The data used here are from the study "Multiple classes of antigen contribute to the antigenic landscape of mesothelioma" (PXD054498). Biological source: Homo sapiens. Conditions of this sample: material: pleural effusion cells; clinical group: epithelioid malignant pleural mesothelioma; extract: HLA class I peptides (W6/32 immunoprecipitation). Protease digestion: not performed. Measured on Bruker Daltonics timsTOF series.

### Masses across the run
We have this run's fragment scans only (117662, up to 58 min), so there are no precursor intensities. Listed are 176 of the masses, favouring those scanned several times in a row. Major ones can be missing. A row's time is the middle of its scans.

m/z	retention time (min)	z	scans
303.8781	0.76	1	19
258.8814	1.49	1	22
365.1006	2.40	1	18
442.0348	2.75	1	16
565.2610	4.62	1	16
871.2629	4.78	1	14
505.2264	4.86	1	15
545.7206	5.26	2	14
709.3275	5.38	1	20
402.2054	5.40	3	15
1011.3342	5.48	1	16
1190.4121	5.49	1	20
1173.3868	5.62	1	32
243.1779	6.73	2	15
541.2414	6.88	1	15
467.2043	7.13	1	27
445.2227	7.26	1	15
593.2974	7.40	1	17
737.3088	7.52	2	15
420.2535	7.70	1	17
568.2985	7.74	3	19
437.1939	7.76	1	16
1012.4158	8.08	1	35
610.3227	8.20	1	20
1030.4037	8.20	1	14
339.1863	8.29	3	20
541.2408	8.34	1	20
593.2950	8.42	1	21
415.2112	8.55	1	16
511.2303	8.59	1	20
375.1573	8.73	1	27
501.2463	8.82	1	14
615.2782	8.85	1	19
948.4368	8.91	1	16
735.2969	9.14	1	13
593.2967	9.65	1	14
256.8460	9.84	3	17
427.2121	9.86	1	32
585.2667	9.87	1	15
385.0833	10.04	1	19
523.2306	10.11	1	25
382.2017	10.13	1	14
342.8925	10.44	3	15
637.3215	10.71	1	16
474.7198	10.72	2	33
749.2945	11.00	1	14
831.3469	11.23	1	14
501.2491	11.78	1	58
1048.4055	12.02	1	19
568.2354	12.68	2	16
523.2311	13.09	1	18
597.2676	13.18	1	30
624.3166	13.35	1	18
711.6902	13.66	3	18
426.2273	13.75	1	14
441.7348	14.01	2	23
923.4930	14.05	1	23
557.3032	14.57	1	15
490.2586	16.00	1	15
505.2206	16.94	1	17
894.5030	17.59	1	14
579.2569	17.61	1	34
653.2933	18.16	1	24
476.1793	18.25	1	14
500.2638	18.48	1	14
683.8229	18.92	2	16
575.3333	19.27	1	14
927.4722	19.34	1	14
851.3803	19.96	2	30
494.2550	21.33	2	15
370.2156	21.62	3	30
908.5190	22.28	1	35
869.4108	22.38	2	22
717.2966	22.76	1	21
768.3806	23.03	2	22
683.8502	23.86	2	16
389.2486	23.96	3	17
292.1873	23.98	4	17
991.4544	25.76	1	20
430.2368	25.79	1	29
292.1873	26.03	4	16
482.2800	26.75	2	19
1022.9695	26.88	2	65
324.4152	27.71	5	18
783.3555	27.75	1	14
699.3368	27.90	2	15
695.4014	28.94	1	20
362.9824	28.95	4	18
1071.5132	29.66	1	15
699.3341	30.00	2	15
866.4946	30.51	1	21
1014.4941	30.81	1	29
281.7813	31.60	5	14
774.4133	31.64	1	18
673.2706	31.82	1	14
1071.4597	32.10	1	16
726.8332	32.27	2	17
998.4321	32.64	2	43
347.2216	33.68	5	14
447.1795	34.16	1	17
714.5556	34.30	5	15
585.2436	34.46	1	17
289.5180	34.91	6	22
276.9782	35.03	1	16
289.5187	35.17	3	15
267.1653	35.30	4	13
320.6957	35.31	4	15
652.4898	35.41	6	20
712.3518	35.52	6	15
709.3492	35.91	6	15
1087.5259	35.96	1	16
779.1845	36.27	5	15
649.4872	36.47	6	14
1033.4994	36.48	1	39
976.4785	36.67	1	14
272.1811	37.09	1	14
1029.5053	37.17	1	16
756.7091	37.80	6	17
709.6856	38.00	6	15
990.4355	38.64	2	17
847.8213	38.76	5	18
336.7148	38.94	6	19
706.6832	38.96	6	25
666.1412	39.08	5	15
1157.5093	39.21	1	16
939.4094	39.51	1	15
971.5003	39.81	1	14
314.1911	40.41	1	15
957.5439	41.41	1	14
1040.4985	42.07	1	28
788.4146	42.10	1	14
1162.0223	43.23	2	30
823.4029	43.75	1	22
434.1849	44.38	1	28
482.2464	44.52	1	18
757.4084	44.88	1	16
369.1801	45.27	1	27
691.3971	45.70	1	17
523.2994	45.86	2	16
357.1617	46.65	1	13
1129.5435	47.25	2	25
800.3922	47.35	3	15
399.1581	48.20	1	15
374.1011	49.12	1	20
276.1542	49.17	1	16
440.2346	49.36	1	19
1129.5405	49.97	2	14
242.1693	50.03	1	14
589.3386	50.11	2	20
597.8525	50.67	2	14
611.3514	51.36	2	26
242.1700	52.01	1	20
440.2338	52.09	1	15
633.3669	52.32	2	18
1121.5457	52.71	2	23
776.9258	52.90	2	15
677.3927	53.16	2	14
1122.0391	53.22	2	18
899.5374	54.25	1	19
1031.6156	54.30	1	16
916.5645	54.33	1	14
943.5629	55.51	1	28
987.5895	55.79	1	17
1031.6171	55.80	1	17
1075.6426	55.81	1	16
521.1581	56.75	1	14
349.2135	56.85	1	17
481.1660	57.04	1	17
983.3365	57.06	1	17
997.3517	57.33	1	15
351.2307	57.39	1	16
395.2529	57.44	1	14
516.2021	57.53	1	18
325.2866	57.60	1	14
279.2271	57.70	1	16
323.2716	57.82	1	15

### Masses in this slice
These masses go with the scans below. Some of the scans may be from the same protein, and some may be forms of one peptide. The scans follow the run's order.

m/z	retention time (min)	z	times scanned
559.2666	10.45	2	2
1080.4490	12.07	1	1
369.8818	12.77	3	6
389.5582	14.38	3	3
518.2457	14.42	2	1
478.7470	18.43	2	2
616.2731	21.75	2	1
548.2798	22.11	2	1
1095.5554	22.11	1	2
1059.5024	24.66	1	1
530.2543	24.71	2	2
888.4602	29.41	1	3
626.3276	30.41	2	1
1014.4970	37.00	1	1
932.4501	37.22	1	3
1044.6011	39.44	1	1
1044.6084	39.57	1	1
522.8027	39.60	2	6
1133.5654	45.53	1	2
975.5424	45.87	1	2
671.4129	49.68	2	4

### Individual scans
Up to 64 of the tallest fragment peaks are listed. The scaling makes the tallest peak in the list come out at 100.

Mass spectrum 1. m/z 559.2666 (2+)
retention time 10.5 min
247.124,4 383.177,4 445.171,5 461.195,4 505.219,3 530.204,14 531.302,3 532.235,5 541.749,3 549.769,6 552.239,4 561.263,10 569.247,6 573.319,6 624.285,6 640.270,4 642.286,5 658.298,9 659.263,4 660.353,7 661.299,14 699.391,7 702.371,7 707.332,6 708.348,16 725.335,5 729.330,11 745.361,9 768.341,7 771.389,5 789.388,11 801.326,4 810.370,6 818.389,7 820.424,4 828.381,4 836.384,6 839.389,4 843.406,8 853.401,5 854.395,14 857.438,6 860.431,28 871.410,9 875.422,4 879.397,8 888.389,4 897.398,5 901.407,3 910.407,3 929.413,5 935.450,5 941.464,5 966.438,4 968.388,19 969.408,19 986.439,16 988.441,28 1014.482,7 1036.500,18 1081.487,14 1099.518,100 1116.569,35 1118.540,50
Peak assignments: 247.124 is y2 +DL | 661.299 is y6 | 789.388 is y7 +K | 860.431 is y8 +A | 871.410 is b8 | 986.439 is b9 +D | 771.389 is y7-H2O | 843.406 is y8-NH3 | 624.285 is b6-NH3 | 725.335 is b7-NH3 | 853.401 is b8-H2O | 854.395 is b8-NH3 | 969.408 is b9-NH3 | 530.204 is PSTED internal
Peptide candidates: {"QEAKPSTEDL": "99%"}
Protein: Small ubiquitin-related modifier 1 (SUMO1, P63165)

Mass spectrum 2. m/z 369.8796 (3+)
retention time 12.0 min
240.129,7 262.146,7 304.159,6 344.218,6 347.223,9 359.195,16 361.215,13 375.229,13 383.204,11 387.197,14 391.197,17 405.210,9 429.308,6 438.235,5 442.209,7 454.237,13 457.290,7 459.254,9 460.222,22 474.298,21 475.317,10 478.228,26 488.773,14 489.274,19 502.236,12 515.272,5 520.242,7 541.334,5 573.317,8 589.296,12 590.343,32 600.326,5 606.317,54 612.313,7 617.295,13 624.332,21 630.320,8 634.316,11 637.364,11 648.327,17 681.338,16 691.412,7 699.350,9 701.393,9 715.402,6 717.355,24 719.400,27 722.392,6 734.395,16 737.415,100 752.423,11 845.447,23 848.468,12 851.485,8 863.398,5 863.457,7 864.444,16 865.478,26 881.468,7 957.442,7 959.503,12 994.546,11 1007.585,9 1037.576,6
Peak assignments: 347.223 is y3 +SKL | 475.317 is y4 +K | 590.343 is y5 +D | 737.415 is y6 +F | 994.546 is y8 +EK | 488.773 is b8 2+ | 573.317 is y5-NH3 | 719.400 is y6-H2O | 489.274 is y8-NH3 2+ | 959.503 is b8-NH3 | 387.197 is EKF-H2O internal | 391.197 is KFD internal | 405.210 is EKF internal | 459.254 is DKSK internal | 478.228 is FDKS internal | 520.242 is EKFD internal
Peptide candidates: {"IEKFDKSKL": "99%"}
Protein: Thymosin beta-4, Y-chromosomal (TMSB4Y, O14604) (or a close relative)

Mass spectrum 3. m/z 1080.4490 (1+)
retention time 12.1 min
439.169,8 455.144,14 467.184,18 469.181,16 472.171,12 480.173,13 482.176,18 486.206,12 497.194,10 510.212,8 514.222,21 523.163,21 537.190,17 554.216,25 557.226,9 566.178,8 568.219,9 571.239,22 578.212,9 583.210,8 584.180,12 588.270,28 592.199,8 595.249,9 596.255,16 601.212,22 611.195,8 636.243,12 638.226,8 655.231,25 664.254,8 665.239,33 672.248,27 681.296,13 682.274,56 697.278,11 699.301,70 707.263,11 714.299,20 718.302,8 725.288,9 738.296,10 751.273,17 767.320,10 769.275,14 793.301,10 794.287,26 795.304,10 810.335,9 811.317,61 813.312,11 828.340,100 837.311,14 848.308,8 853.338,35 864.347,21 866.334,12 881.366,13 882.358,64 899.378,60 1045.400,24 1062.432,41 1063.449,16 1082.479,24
Peak assignments: 510.212 is y4 | 681.296 is y6 +NG | 738.296 is y7 +G | 853.338 is y8 +D | 514.222 is b5 | 571.239 is b6 +G | 699.301 is b7 +Q | 828.340 is b8 +E | 899.378 is b9 +A | 664.254 is y6-NH3 | 497.194 is b5-NH3 | 554.216 is b6-NH3 | 682.274 is b7-NH3 | 810.335 is b8-H2O | 811.317 is b8-NH3 | 881.366 is b9-H2O | 882.358 is b9-NH3 | 1062.432 is parent-H2O | 1063.449 is parent-NH3
Peptide candidates: {"NLDGNGQEAY": "99%"}
Protein: Death-associated protein kinase 1 (DAPK1, P53355)

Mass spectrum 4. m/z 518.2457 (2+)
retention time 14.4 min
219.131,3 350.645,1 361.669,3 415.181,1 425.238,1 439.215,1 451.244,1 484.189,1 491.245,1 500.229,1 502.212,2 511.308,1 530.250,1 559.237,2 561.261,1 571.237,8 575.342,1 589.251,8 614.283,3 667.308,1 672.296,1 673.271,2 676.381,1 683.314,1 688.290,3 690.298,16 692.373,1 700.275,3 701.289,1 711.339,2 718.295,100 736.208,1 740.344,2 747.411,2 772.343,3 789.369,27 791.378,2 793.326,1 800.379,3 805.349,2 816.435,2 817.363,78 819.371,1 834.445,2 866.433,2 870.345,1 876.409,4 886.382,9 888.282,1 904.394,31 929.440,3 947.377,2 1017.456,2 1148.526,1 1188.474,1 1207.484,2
Peak assignments: 219.131 is y2 +SL | 415.181 is b3 +REE | 502.212 is b4 +S | 589.251 is b5 +S | 718.295 is b6 +E | 817.363 is b7 +V | 904.394 is b8 +S | 571.237 is b5-H2O | 700.275 is b6-H2O | 350.645 is b6-H2O 2+ | 886.382 is b8-H2O | 561.261 is a5 | 690.298 is a6 | 789.369 is a7 | 701.289 is b6-H2O iso1
Peptide candidates: {"REESSEVSL": "99%"}
Protein: Ectopic P granules protein 5 homolog (EPG5, Q9HCE0)

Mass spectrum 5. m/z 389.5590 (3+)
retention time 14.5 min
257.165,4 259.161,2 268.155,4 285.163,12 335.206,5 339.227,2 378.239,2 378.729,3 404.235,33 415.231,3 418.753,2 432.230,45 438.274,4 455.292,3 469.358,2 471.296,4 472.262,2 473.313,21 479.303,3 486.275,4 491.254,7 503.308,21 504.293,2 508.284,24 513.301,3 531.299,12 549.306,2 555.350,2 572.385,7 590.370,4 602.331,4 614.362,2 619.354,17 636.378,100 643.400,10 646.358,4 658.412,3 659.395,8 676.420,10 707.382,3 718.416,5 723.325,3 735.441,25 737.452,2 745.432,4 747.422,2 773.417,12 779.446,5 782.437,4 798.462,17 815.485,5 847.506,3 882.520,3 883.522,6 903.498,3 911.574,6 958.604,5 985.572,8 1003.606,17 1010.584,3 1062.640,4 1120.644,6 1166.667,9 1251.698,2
Peak assignments: 508.284 is y4 | 636.378 is y5 +K | 735.441 is y6 +V | 882.520 is y7 +F | 1010.584 is y8 +Q | 285.163 is b2 +RQ | 432.230 is b3 +F | 531.299 is b4 +V | 659.395 is b5 +K | 815.485 is b6 +R | 985.572 is b8 +IG | 491.254 is y4-NH3 | 619.354 is y5-NH3 | 718.416 is y6-NH3 | 513.301 is b4-H2O | 798.462 is b6-NH3 | 911.574 is b7-NH3 | 257.165 is a2 | 404.235 is a3 | 503.308 is a4 | 1166.667 is parent
Peptide candidates: {"RQFVKRIGY": "99%"}
Protein: Ectopic P granules protein 5 homolog (EPG5, Q9HCE0)

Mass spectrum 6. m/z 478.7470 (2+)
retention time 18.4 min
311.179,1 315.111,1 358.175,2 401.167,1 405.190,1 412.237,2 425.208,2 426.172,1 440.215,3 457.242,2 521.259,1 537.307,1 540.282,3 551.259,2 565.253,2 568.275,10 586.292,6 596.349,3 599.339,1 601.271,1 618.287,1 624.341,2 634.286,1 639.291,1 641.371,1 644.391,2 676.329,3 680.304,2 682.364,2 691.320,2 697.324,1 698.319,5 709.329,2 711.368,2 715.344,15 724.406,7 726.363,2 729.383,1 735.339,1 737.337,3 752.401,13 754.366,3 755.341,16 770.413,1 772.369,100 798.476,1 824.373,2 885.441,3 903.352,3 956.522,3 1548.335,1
Peak assignments: 618.287 is y4 | 715.344 is y5 +P | 358.175 is y5 2+ | 772.369 is y6 +G | 885.441 is y7 +I | 624.341 is b6 | 752.401 is b7 +Q | 601.271 is y4-NH3 | 697.324 is y5-H2O | 698.319 is y5-NH3 | 754.366 is y6-H2O | 755.341 is y6-NH3 | 596.349 is a6 | 724.406 is a7 | 311.179 is GPR internal | 440.215 is GPRE internal
Peptide candidates: {"AIGPREQW": "99%"}
Protein: Protein FRG1 (FRG1, Q14331)

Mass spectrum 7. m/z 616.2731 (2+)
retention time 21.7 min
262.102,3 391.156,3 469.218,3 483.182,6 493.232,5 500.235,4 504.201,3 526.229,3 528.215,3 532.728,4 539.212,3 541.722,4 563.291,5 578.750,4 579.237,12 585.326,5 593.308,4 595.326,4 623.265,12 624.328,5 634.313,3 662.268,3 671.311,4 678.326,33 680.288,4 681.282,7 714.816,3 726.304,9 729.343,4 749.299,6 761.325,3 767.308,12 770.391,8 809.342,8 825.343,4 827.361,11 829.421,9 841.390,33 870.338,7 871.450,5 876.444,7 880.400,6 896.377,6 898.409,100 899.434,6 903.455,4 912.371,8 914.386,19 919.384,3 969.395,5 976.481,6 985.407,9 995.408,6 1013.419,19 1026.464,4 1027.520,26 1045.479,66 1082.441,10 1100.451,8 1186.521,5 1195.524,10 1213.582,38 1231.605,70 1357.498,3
Peak assignments: 678.326 is y6 | 841.390 is y7 +Y | 898.409 is y8 +G | 1045.479 is y9 +F | 391.156 is b4 | 912.371 is b8 | 1013.419 is b9 +T | 1100.451 is b10 +S | 880.400 is y8-H2O | 578.750 is y10-H2O 2+ | 995.408 is b9-H2O | 1082.441 is b10-H2O | 541.722 is b10-H2O 2+ | 483.182 is FGYD internal
Peptide candidates: {"GEFGYDKDTSL": "99%"}
Protein: Death-associated protein kinase 1 (DAPK1, P53355)

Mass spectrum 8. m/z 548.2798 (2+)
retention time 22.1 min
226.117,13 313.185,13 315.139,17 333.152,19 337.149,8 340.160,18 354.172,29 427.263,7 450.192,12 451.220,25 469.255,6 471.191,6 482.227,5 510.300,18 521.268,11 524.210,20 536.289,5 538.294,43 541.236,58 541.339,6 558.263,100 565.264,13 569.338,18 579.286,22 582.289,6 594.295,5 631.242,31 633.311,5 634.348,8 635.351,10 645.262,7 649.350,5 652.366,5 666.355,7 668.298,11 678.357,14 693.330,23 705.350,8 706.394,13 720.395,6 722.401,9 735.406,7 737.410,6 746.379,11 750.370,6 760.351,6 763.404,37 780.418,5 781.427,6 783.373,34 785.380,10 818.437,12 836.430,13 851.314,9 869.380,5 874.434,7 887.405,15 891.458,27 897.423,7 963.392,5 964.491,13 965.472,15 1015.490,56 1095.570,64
Peak assignments: 333.152 is y2 +QW | 558.263 is y4 +PQ | 783.373 is y6 +PQ | 897.423 is y7 +N | 313.185 is b3 +VVN | 538.294 is b5 +PQ | 635.351 is b6 +P | 763.404 is b7 +Q | 891.458 is b8 +Q | 315.139 is y2-H2O | 541.236 is y4-NH3 | 521.268 is b5-NH3 | 746.379 is b7-NH3 | 874.434 is b8-NH3 | 510.300 is a5 | 735.406 is a7 | 340.160 is NPQ internal | 354.172 is QPQ internal | 451.220 is PQPQ internal | 482.227 is QPQQ internal | 579.286 is PQPQQ internal
Peptide candidates: {"VVNPQPQQW": "99%"}
Protein: Ras-associated and pleckstrin homology domains-containing protein 1 (RAPH1, Q70E73)

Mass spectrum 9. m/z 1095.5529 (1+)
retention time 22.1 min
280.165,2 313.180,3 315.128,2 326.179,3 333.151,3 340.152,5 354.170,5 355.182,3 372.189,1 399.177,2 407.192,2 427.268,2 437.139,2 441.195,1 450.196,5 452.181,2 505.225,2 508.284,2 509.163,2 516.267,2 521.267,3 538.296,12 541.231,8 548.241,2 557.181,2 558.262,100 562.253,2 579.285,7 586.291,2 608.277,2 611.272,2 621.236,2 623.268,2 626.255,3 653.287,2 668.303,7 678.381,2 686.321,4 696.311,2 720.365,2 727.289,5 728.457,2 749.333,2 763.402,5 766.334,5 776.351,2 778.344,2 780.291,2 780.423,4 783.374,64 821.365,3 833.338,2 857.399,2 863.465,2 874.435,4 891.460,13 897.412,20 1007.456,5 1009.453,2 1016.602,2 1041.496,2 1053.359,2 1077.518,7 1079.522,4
The same neutral mass as scan 8, in a different charge state and at about the same time. Recurring here: that scan's b3, b5, b7, b8, y2, y4, y6 and y7.
Peak assignments: 333.151 is y2 +QW | 558.262 is y4 +PQ | 686.321 is y5 +Q | 783.374 is y6 +P | 897.412 is y7 +N | 313.180 is b3 +VVN | 538.296 is b5 +PQ | 763.402 is b7 +PQ | 891.460 is b8 +Q | 541.231 is y4-NH3 | 766.334 is y6-NH3 | 521.267 is b5-NH3 | 874.435 is b8-NH3 | 863.465 is a8 | 354.170 is QPQ internal | 579.285 is PQPQQ internal
Peptide candidates: {"VVNPQPQQW": "99%"}
Protein: Ras-associated and pleckstrin homology domains-containing protein 1 (RAPH1, Q70E73)

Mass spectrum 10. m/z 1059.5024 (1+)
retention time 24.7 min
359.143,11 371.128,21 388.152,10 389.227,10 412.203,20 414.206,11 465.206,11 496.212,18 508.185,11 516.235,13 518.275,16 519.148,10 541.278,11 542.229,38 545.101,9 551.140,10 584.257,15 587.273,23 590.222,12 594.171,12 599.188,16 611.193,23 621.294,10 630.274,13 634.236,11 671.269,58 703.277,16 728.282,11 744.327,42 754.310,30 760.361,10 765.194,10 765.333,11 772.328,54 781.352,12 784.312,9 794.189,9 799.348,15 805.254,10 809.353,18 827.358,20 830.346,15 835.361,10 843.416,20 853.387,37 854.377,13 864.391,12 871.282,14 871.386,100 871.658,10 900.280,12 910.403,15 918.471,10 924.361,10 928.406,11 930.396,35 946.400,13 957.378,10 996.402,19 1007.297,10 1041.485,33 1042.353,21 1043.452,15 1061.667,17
Peak assignments: 518.275 is y5 | 542.229 is b4 | 671.269 is b5 +E | 871.386 is b7 +TV | 928.406 is b8 +G | 754.310 is b6-H2O | 910.403 is b8-H2O | 1041.485 is parent-H2O
Peptide candidates: {"HEFQETVGL": "99%"}
Protein: Ectopic P granules protein 5 homolog (EPG5, Q9HCE0)

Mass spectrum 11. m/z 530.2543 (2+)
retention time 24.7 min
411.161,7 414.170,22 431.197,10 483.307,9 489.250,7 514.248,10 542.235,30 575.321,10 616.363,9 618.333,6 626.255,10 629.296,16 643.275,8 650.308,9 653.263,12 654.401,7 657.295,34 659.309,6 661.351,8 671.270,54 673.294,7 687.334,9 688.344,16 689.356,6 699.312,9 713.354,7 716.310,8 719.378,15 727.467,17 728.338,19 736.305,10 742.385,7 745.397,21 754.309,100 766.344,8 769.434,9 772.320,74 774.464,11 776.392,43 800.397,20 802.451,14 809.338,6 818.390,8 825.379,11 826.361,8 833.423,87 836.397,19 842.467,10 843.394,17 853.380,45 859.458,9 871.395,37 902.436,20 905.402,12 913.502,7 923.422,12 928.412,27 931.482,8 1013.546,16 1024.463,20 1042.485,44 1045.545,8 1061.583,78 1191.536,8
The same neutral mass as scan 10, in a different charge state and at about the same time. Recurring here: scan 10's b4, b5, b7 and b8.
Peak assignments: 414.170 is b3 +HEF | 542.235 is b4 +Q | 671.270 is b5 +E | 772.320 is b6 +T | 871.395 is b7 +V | 928.412 is b8 +G | 629.296 is y6-NH3 | 776.392 is y7-NH3 | 905.402 is y8-NH3 | 653.263 is b5-H2O | 754.309 is b6-H2O | 853.380 is b7-H2O | 643.275 is a5 | 843.394 is a7
Peptide candidates: {"HEFQETVGL": "99%"}
Protein: Ectopic P granules protein 5 homolog (EPG5, Q9HCE0)

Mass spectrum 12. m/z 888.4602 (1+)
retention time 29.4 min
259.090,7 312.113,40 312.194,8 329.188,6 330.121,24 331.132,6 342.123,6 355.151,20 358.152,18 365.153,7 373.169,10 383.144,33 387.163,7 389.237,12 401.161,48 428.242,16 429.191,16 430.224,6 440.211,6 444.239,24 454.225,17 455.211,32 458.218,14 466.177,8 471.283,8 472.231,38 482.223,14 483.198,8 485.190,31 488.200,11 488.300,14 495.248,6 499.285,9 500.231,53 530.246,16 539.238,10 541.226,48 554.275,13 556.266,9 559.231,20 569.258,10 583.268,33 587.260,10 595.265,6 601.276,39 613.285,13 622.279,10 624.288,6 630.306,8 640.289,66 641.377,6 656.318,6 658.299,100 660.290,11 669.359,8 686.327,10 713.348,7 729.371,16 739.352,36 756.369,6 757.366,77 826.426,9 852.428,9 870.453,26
Peak assignments: 389.237 is y4 | 488.300 is y5 +V | 259.090 is b2 +EE | 401.161 is b4 +AA | 500.231 is b5 +V | 601.276 is b6 +T | 658.299 is b7 +G | 757.366 is b8 +V | 482.223 is b5-H2O | 583.268 is b6-H2O | 640.289 is b7-H2O | 739.352 is b8-H2O | 373.169 is a4 | 472.231 is a5 | 630.306 is a7 | 729.371 is a8 | 870.453 is parent-H2O
Peptide candidates: {"EEAAVTGVL": "99%"}
Protein: DISP complex protein LRCH3 (LRCH3, Q96II8)

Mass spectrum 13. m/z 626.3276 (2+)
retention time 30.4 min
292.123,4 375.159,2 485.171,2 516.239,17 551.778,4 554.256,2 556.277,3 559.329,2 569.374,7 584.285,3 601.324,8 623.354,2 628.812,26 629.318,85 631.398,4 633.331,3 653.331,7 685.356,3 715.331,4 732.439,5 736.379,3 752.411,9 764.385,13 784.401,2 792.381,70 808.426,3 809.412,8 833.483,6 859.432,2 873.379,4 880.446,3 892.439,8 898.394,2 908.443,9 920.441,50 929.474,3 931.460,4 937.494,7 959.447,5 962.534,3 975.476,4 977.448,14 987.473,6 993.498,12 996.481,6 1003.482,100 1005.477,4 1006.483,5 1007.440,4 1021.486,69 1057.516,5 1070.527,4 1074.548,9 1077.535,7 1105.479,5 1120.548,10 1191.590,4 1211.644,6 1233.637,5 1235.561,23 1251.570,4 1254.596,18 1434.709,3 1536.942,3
Peak assignments: 516.239 is b4 | 629.318 is b5 +I | 792.381 is b6 +Y | 920.441 is b7 +Q | 1021.486 is b8 +T | 1120.548 is b9 +V | 1077.535 is y9-H2O | 1003.482 is b8-H2O | 551.778 is b9-H2O 2+ | 601.324 is a5 | 764.385 is a6 | 892.439 is a7 | 993.498 is a8 | 292.123 is YQ internal
Peptide candidates: {"RETEIYQTVL": "99%"}
Protein: Bone morphogenetic protein receptor type-1A (BMPR1A, P36894) (or a close relative)

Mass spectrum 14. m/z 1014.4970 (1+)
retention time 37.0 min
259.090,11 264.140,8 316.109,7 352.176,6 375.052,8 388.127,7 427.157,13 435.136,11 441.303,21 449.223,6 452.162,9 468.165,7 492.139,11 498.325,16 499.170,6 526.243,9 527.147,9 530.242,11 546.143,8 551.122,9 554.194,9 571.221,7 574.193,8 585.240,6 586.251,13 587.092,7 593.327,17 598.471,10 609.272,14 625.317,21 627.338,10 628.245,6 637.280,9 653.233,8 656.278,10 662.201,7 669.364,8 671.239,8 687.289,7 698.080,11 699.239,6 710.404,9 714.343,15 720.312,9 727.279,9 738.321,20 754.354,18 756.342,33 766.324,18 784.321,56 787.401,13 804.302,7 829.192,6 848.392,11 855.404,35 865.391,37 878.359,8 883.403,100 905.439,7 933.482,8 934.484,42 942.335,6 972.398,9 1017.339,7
Peak assignments: 441.303 is y4 | 498.325 is y5 +G | 259.090 is b2 +EE | 388.127 is b3 +E | 574.193 is b5 +EG | 671.239 is b6 +P | 784.321 is b7 +I | 883.403 is b8 +V | 499.170 is b4-H2O | 653.233 is b6-H2O | 766.324 is b7-H2O | 865.391 is b8-H2O | 756.342 is a7 | 855.404 is a8 | 316.109 is EEG internal
Peptide candidates: {"EEEEGPIVL": "99%"}
Protein: Probable ATP-dependent RNA helicase DDX27 (DDX27, Q96GQ7)

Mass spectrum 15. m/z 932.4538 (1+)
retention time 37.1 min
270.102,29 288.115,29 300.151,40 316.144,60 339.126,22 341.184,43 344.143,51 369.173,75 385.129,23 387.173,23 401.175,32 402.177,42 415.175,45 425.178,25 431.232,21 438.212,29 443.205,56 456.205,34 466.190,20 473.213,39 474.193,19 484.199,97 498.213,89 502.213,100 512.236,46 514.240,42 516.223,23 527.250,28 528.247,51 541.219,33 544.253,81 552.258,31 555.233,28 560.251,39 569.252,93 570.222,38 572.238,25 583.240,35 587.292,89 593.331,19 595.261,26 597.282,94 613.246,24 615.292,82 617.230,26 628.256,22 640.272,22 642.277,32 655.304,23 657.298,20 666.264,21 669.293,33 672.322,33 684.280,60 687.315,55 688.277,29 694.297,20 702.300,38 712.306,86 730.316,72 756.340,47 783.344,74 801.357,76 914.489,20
Peak assignments: 288.115 is b3 +GET | 502.213 is b5 +VD | 615.292 is b6 +L | 730.316 is b7 +D | 801.357 is b8 +A | 300.151 is y3-H2O | 369.173 is b4-H2O | 484.199 is b5-H2O | 597.282 is b6-H2O | 712.306 is b7-H2O | 783.344 is b8-H2O | 587.292 is a6 | 316.144 is TVD internal | 344.143 is DLD internal | 415.175 is DLDA internal | 443.205 is VDLD internal
Peptide candidates: {"GETVDLDAL": "95%"}
Protein: Ras-associated and pleckstrin homology domains-containing protein 1 (RAPH1, Q70E73)

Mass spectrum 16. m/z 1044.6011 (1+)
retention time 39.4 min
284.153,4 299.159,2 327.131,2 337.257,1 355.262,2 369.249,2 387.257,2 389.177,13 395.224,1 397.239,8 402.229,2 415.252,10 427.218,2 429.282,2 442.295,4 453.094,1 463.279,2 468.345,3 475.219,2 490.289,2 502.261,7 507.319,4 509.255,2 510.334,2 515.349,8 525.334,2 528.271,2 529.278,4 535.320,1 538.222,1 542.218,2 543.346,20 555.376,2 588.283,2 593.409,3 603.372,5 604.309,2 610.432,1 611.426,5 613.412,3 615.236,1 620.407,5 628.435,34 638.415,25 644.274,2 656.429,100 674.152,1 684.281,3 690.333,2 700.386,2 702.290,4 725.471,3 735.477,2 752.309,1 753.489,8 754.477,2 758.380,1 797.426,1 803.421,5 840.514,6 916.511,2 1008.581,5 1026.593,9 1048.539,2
Peak assignments: 389.177 is y3 +PSW | 502.261 is y4 +L | 690.333 is y6 +ST | 803.421 is y7 +I | 916.511 is y8 +I | 355.262 is b3 +KII | 442.295 is b4 +S | 543.346 is b5 +T | 656.429 is b6 +L | 753.489 is b7 +P | 840.514 is b8 +S | 525.334 is b5-H2O | 638.415 is b6-H2O | 735.477 is b7-H2O | 515.349 is a5 | 628.435 is a6 | 1026.593 is parent-H2O | 415.252 is IIST internal
Peptide candidates: {"KIISTLPSW": "99%"}
Protein: Death-associated protein kinase 1 (DAPK1, P53355)

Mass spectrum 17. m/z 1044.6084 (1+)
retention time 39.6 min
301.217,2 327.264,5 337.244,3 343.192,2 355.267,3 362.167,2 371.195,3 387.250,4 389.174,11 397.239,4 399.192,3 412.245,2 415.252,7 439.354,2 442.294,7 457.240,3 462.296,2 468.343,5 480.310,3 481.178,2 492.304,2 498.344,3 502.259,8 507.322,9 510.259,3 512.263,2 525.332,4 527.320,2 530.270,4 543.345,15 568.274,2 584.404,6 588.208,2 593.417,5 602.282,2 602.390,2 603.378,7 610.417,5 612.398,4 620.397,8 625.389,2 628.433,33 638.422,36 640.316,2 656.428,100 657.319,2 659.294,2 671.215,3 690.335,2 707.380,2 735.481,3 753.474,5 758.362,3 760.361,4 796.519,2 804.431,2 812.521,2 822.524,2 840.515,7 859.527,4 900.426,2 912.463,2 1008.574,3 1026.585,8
The same precursor as scan 16 and at about the same time. Recurring here: that scan's b4, b5, b6, b7, b8, y3, y4 and y6.
Peak assignments: 389.174 is y3 +PSW | 502.259 is y4 +L | 690.335 is y6 +ST | 355.267 is b3 +KII | 442.294 is b4 +S | 543.345 is b5 +T | 656.428 is b6 +L | 753.474 is b7 +P | 840.515 is b8 +S | 525.332 is b5-H2O | 638.422 is b6-H2O | 735.481 is b7-H2O | 327.264 is a3 | 628.433 is a6 | 812.521 is a8 | 1026.585 is parent-H2O | 415.252 is IIST internal
Peptide candidates: {"KIISTLPSW": "99%"}
Protein: Death-associated protein kinase 1 (DAPK1, P53355)

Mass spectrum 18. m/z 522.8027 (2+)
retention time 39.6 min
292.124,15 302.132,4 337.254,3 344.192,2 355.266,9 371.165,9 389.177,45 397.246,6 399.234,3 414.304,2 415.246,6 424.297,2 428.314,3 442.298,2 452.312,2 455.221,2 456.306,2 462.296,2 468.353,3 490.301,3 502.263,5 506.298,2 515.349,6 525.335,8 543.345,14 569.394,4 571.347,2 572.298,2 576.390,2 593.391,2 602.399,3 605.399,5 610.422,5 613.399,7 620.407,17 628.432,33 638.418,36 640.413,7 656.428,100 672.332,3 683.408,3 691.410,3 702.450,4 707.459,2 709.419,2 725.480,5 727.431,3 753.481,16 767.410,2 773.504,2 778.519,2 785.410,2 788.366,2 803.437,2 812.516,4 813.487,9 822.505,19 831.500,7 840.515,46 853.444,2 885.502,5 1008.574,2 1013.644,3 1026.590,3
The same neutral mass as scan 16, at another charge and at about the same time. Shared peaks include that scan's b4, b5, b6, b7, b8, y3, y4 and y7.
Peak assignments: 292.124 is y2 +SW | 389.177 is y3 +P | 502.263 is y4 +L | 803.437 is y7 +IST | 355.266 is b3 +KII | 442.298 is b4 +S | 543.345 is b5 +T | 656.428 is b6 +L | 753.481 is b7 +P | 840.515 is b8 +S | 371.165 is y3-H2O | 672.332 is y6-H2O | 785.410 is y7-H2O | 337.254 is b3-H2O | 424.297 is b4-H2O | 525.335 is b5-H2O | 638.418 is b6-H2O | 822.505 is b8-H2O | 414.304 is a4 | 515.349 is a5 | 628.432 is a6 | 725.480 is a7 | 812.516 is a8 | 415.246 is IIST internal
Peptide candidates: {"KIISTLPSW": "99%"}
Protein: Death-associated protein kinase 1 (DAPK1, P53355)

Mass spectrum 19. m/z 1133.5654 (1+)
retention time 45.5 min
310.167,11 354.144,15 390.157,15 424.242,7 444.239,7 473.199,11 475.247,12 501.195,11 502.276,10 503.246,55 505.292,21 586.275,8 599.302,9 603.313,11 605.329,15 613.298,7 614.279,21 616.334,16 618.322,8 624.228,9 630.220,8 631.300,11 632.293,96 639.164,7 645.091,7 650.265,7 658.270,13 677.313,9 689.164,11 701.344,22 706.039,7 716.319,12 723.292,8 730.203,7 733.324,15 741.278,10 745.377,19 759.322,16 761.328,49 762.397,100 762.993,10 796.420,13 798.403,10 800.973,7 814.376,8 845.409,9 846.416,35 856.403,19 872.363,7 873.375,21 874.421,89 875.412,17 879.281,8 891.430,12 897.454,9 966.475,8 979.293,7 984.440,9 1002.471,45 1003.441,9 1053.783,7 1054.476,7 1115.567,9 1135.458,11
Peak assignments: 502.276 is y4 | 762.397 is y6 +PY | 891.430 is y7 +E | 632.293 is b5 | 761.328 is b6 +E | 874.421 is b7 +I | 1002.471 is b8 +Q | 745.377 is y6-NH3 | 1003.441 is y8-NH3 | 614.279 is b5-H2O | 856.403 is b7-H2O | 984.440 is b8-H2O | 733.324 is a6 | 846.416 is a7 | 1115.567 is parent-H2O | 390.157 is EPY internal | 503.246 is PYEI internal | 631.300 is PYEIQ internal | 875.412 is b7 iso1
Peptide candidates: {"LEEPYEIQL": "99%"}
Protein: Death-associated protein kinase 1 (DAPK1, P53355)

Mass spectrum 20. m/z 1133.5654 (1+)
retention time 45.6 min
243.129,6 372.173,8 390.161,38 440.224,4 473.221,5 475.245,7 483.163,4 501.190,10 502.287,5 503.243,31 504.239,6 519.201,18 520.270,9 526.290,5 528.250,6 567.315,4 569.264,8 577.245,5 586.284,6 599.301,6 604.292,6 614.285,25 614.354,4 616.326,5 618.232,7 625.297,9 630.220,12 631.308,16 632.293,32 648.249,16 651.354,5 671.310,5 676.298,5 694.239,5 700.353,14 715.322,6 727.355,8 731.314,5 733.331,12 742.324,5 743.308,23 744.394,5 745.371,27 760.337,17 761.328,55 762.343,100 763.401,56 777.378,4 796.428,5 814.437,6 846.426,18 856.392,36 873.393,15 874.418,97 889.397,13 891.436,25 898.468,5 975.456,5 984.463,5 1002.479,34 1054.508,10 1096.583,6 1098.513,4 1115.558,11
The same precursor as scan 19 and at about the same time. The peaks in common include scan 19's b5, b6, b7, b8, y4 and y7.
Peak assignments: 502.287 is y4 | 891.436 is y7 +EPY | 243.129 is b2 +LE | 372.173 is b3 +E | 632.293 is b5 +PY | 761.328 is b6 +E | 874.418 is b7 +I | 1002.479 is b8 +Q | 744.394 is y6-H2O | 745.371 is y6-NH3 | 614.285 is b5-H2O | 743.308 is b6-H2O | 856.392 is b7-H2O | 984.463 is b8-H2O | 604.292 is a5 | 733.331 is a6 | 846.426 is a7 | 1115.558 is parent-H2O | 390.161 is EPY internal | 503.243 is PYEI internal | 519.201 is EEPY internal | 631.308 is PYEIQ internal | 504.239 is PYEI internal iso1
Peptide candidates: {"LEEPYEIQL": "99%"}
Protein: Death-associated protein kinase 1 (DAPK1, P53355)

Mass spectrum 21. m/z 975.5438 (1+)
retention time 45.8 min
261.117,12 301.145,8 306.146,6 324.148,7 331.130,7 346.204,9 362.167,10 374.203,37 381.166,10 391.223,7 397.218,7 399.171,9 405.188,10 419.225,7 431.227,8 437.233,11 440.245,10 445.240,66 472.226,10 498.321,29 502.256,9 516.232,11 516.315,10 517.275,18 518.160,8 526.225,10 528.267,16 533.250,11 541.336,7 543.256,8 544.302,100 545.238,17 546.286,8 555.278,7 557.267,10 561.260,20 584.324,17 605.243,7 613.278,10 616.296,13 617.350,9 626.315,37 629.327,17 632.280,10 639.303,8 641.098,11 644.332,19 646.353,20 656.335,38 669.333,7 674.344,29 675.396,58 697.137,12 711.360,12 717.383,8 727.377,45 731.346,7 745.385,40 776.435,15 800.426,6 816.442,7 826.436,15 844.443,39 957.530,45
Peak assignments: 675.396 is y6 | 776.435 is y7 +T | 301.145 is b3 +QAT | 561.260 is b5 +PY | 674.344 is b6 +I | 745.385 is b7 +A | 844.443 is b8 +V | 381.166 is b4-NH3 | 543.256 is b5-H2O | 656.335 is b6-H2O | 727.377 is b7-H2O | 826.436 is b8-H2O | 646.353 is a6 | 717.383 is a7 | 816.442 is a8 | 957.530 is parent-H2O | 362.167 is TPY internal | 374.203 is PYI internal | 445.240 is PYIA internal | 544.302 is PYIAV internal
Peptide candidates: {"QATPYIAVL": "99%"}
Protein: Solute carrier family 66 member 3 (SLC66A3, Q8N755)

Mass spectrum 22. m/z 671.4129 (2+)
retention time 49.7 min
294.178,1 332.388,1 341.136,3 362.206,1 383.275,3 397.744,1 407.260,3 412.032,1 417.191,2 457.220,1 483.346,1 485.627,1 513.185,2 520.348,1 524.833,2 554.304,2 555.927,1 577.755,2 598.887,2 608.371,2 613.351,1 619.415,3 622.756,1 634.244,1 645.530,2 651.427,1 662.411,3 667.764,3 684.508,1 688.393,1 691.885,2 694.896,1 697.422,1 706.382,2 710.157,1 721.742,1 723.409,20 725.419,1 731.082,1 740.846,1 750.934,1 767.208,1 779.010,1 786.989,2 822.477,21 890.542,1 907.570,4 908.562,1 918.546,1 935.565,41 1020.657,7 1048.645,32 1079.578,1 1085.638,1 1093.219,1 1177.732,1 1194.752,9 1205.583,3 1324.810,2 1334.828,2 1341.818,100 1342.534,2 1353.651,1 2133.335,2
Peak assignments: 294.178 is y2 +KF | 407.260 is y3 +L | 520.348 is y4 +I | 619.415 is y5 +V | 383.275 is b3 +RIL | 608.371 is b5 +PQ | 723.409 is b6 +D | 362.206 is b6 2+ | 822.477 is b7 +V | 935.565 is b8 +I | 1048.645 is b9 +L | 524.833 is b9 2+ | 706.382 is b6-NH3 | 918.546 is b8-NH3 | 907.570 is a8 | 1020.657 is a9 | 662.411 is parent-H2O 2+ | 1341.818 is parent | 908.562 is a8 iso1
Peptide candidates: {"RILPQDVILKF": "99%"}
Protein: Probable ATP-dependent RNA helicase DDX27 (DDX27, Q96GQ7)

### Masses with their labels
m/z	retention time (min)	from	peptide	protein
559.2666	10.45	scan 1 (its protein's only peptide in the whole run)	QEAKPSTEDL	SUMO1 (rests on one peptide)
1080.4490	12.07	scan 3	NLDGNGQEAY	DAPK1
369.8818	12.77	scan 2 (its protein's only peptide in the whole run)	IEKFDKSKL	TMSB4Y (or a close relative) (rests on one peptide)
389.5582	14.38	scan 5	RQFVKRIGY	EPG5
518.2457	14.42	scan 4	REESSEVSL	EPG5
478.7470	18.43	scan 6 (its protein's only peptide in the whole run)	AIGPREQW	FRG1 (rests on one peptide)
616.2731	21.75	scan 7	GEFGYDKDTSL	DAPK1
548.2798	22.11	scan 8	VVNPQPQQW	RAPH1
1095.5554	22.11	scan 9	VVNPQPQQW	RAPH1
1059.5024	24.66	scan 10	HEFQETVGL	EPG5
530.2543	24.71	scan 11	HEFQETVGL	EPG5
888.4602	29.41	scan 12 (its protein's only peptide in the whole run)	EEAAVTGVL	LRCH3 (rests on one peptide)
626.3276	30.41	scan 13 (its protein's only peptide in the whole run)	RETEIYQTVL	BMPR1A (or a close relative) (rests on one peptide)
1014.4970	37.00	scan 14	EEEEGPIVL	DDX27
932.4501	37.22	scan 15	GETVDLDAL	RAPH1
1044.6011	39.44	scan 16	KIISTLPSW	DAPK1
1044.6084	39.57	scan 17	KIISTLPSW	DAPK1
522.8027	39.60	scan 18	KIISTLPSW	DAPK1
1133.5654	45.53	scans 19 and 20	LEEPYEIQL	DAPK1
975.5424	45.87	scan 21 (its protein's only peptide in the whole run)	QATPYIAVL	SLC66A3 (rests on one peptide)
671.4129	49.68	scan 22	RILPQDVILKF	DDX27

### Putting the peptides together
- Scans 3, 7, 16, 17, 18, 19 and 20: 4 peptides of Death-associated protein kinase 1 (DAPK1, P53355). These scans cover residues 842-850, 900-910, 968-976 and 1402-1411 of its 1430 residues.
- Scans 4, 5, 10 and 11: 3 peptides of Ectopic P granules protein 5 homolog (EPG5, Q9HCE0). These scans cover residues 31-39, 637-645 and 1457-1465 of its 2579 residues.
- Scans 8, 9 and 15: 2 peptides of Ras-associated and pleckstrin homology domains-containing protein 1 (RAPH1, Q70E73). These scans cover residues 81-89 and 1103-1111 of its 1250 residues.
- Scans 14 and 22: 2 peptides of Probable ATP-dependent RNA helicase DDX27 (DDX27, Q96GQ7). These scans cover residues 28-36 and 558-568 of its 765 residues.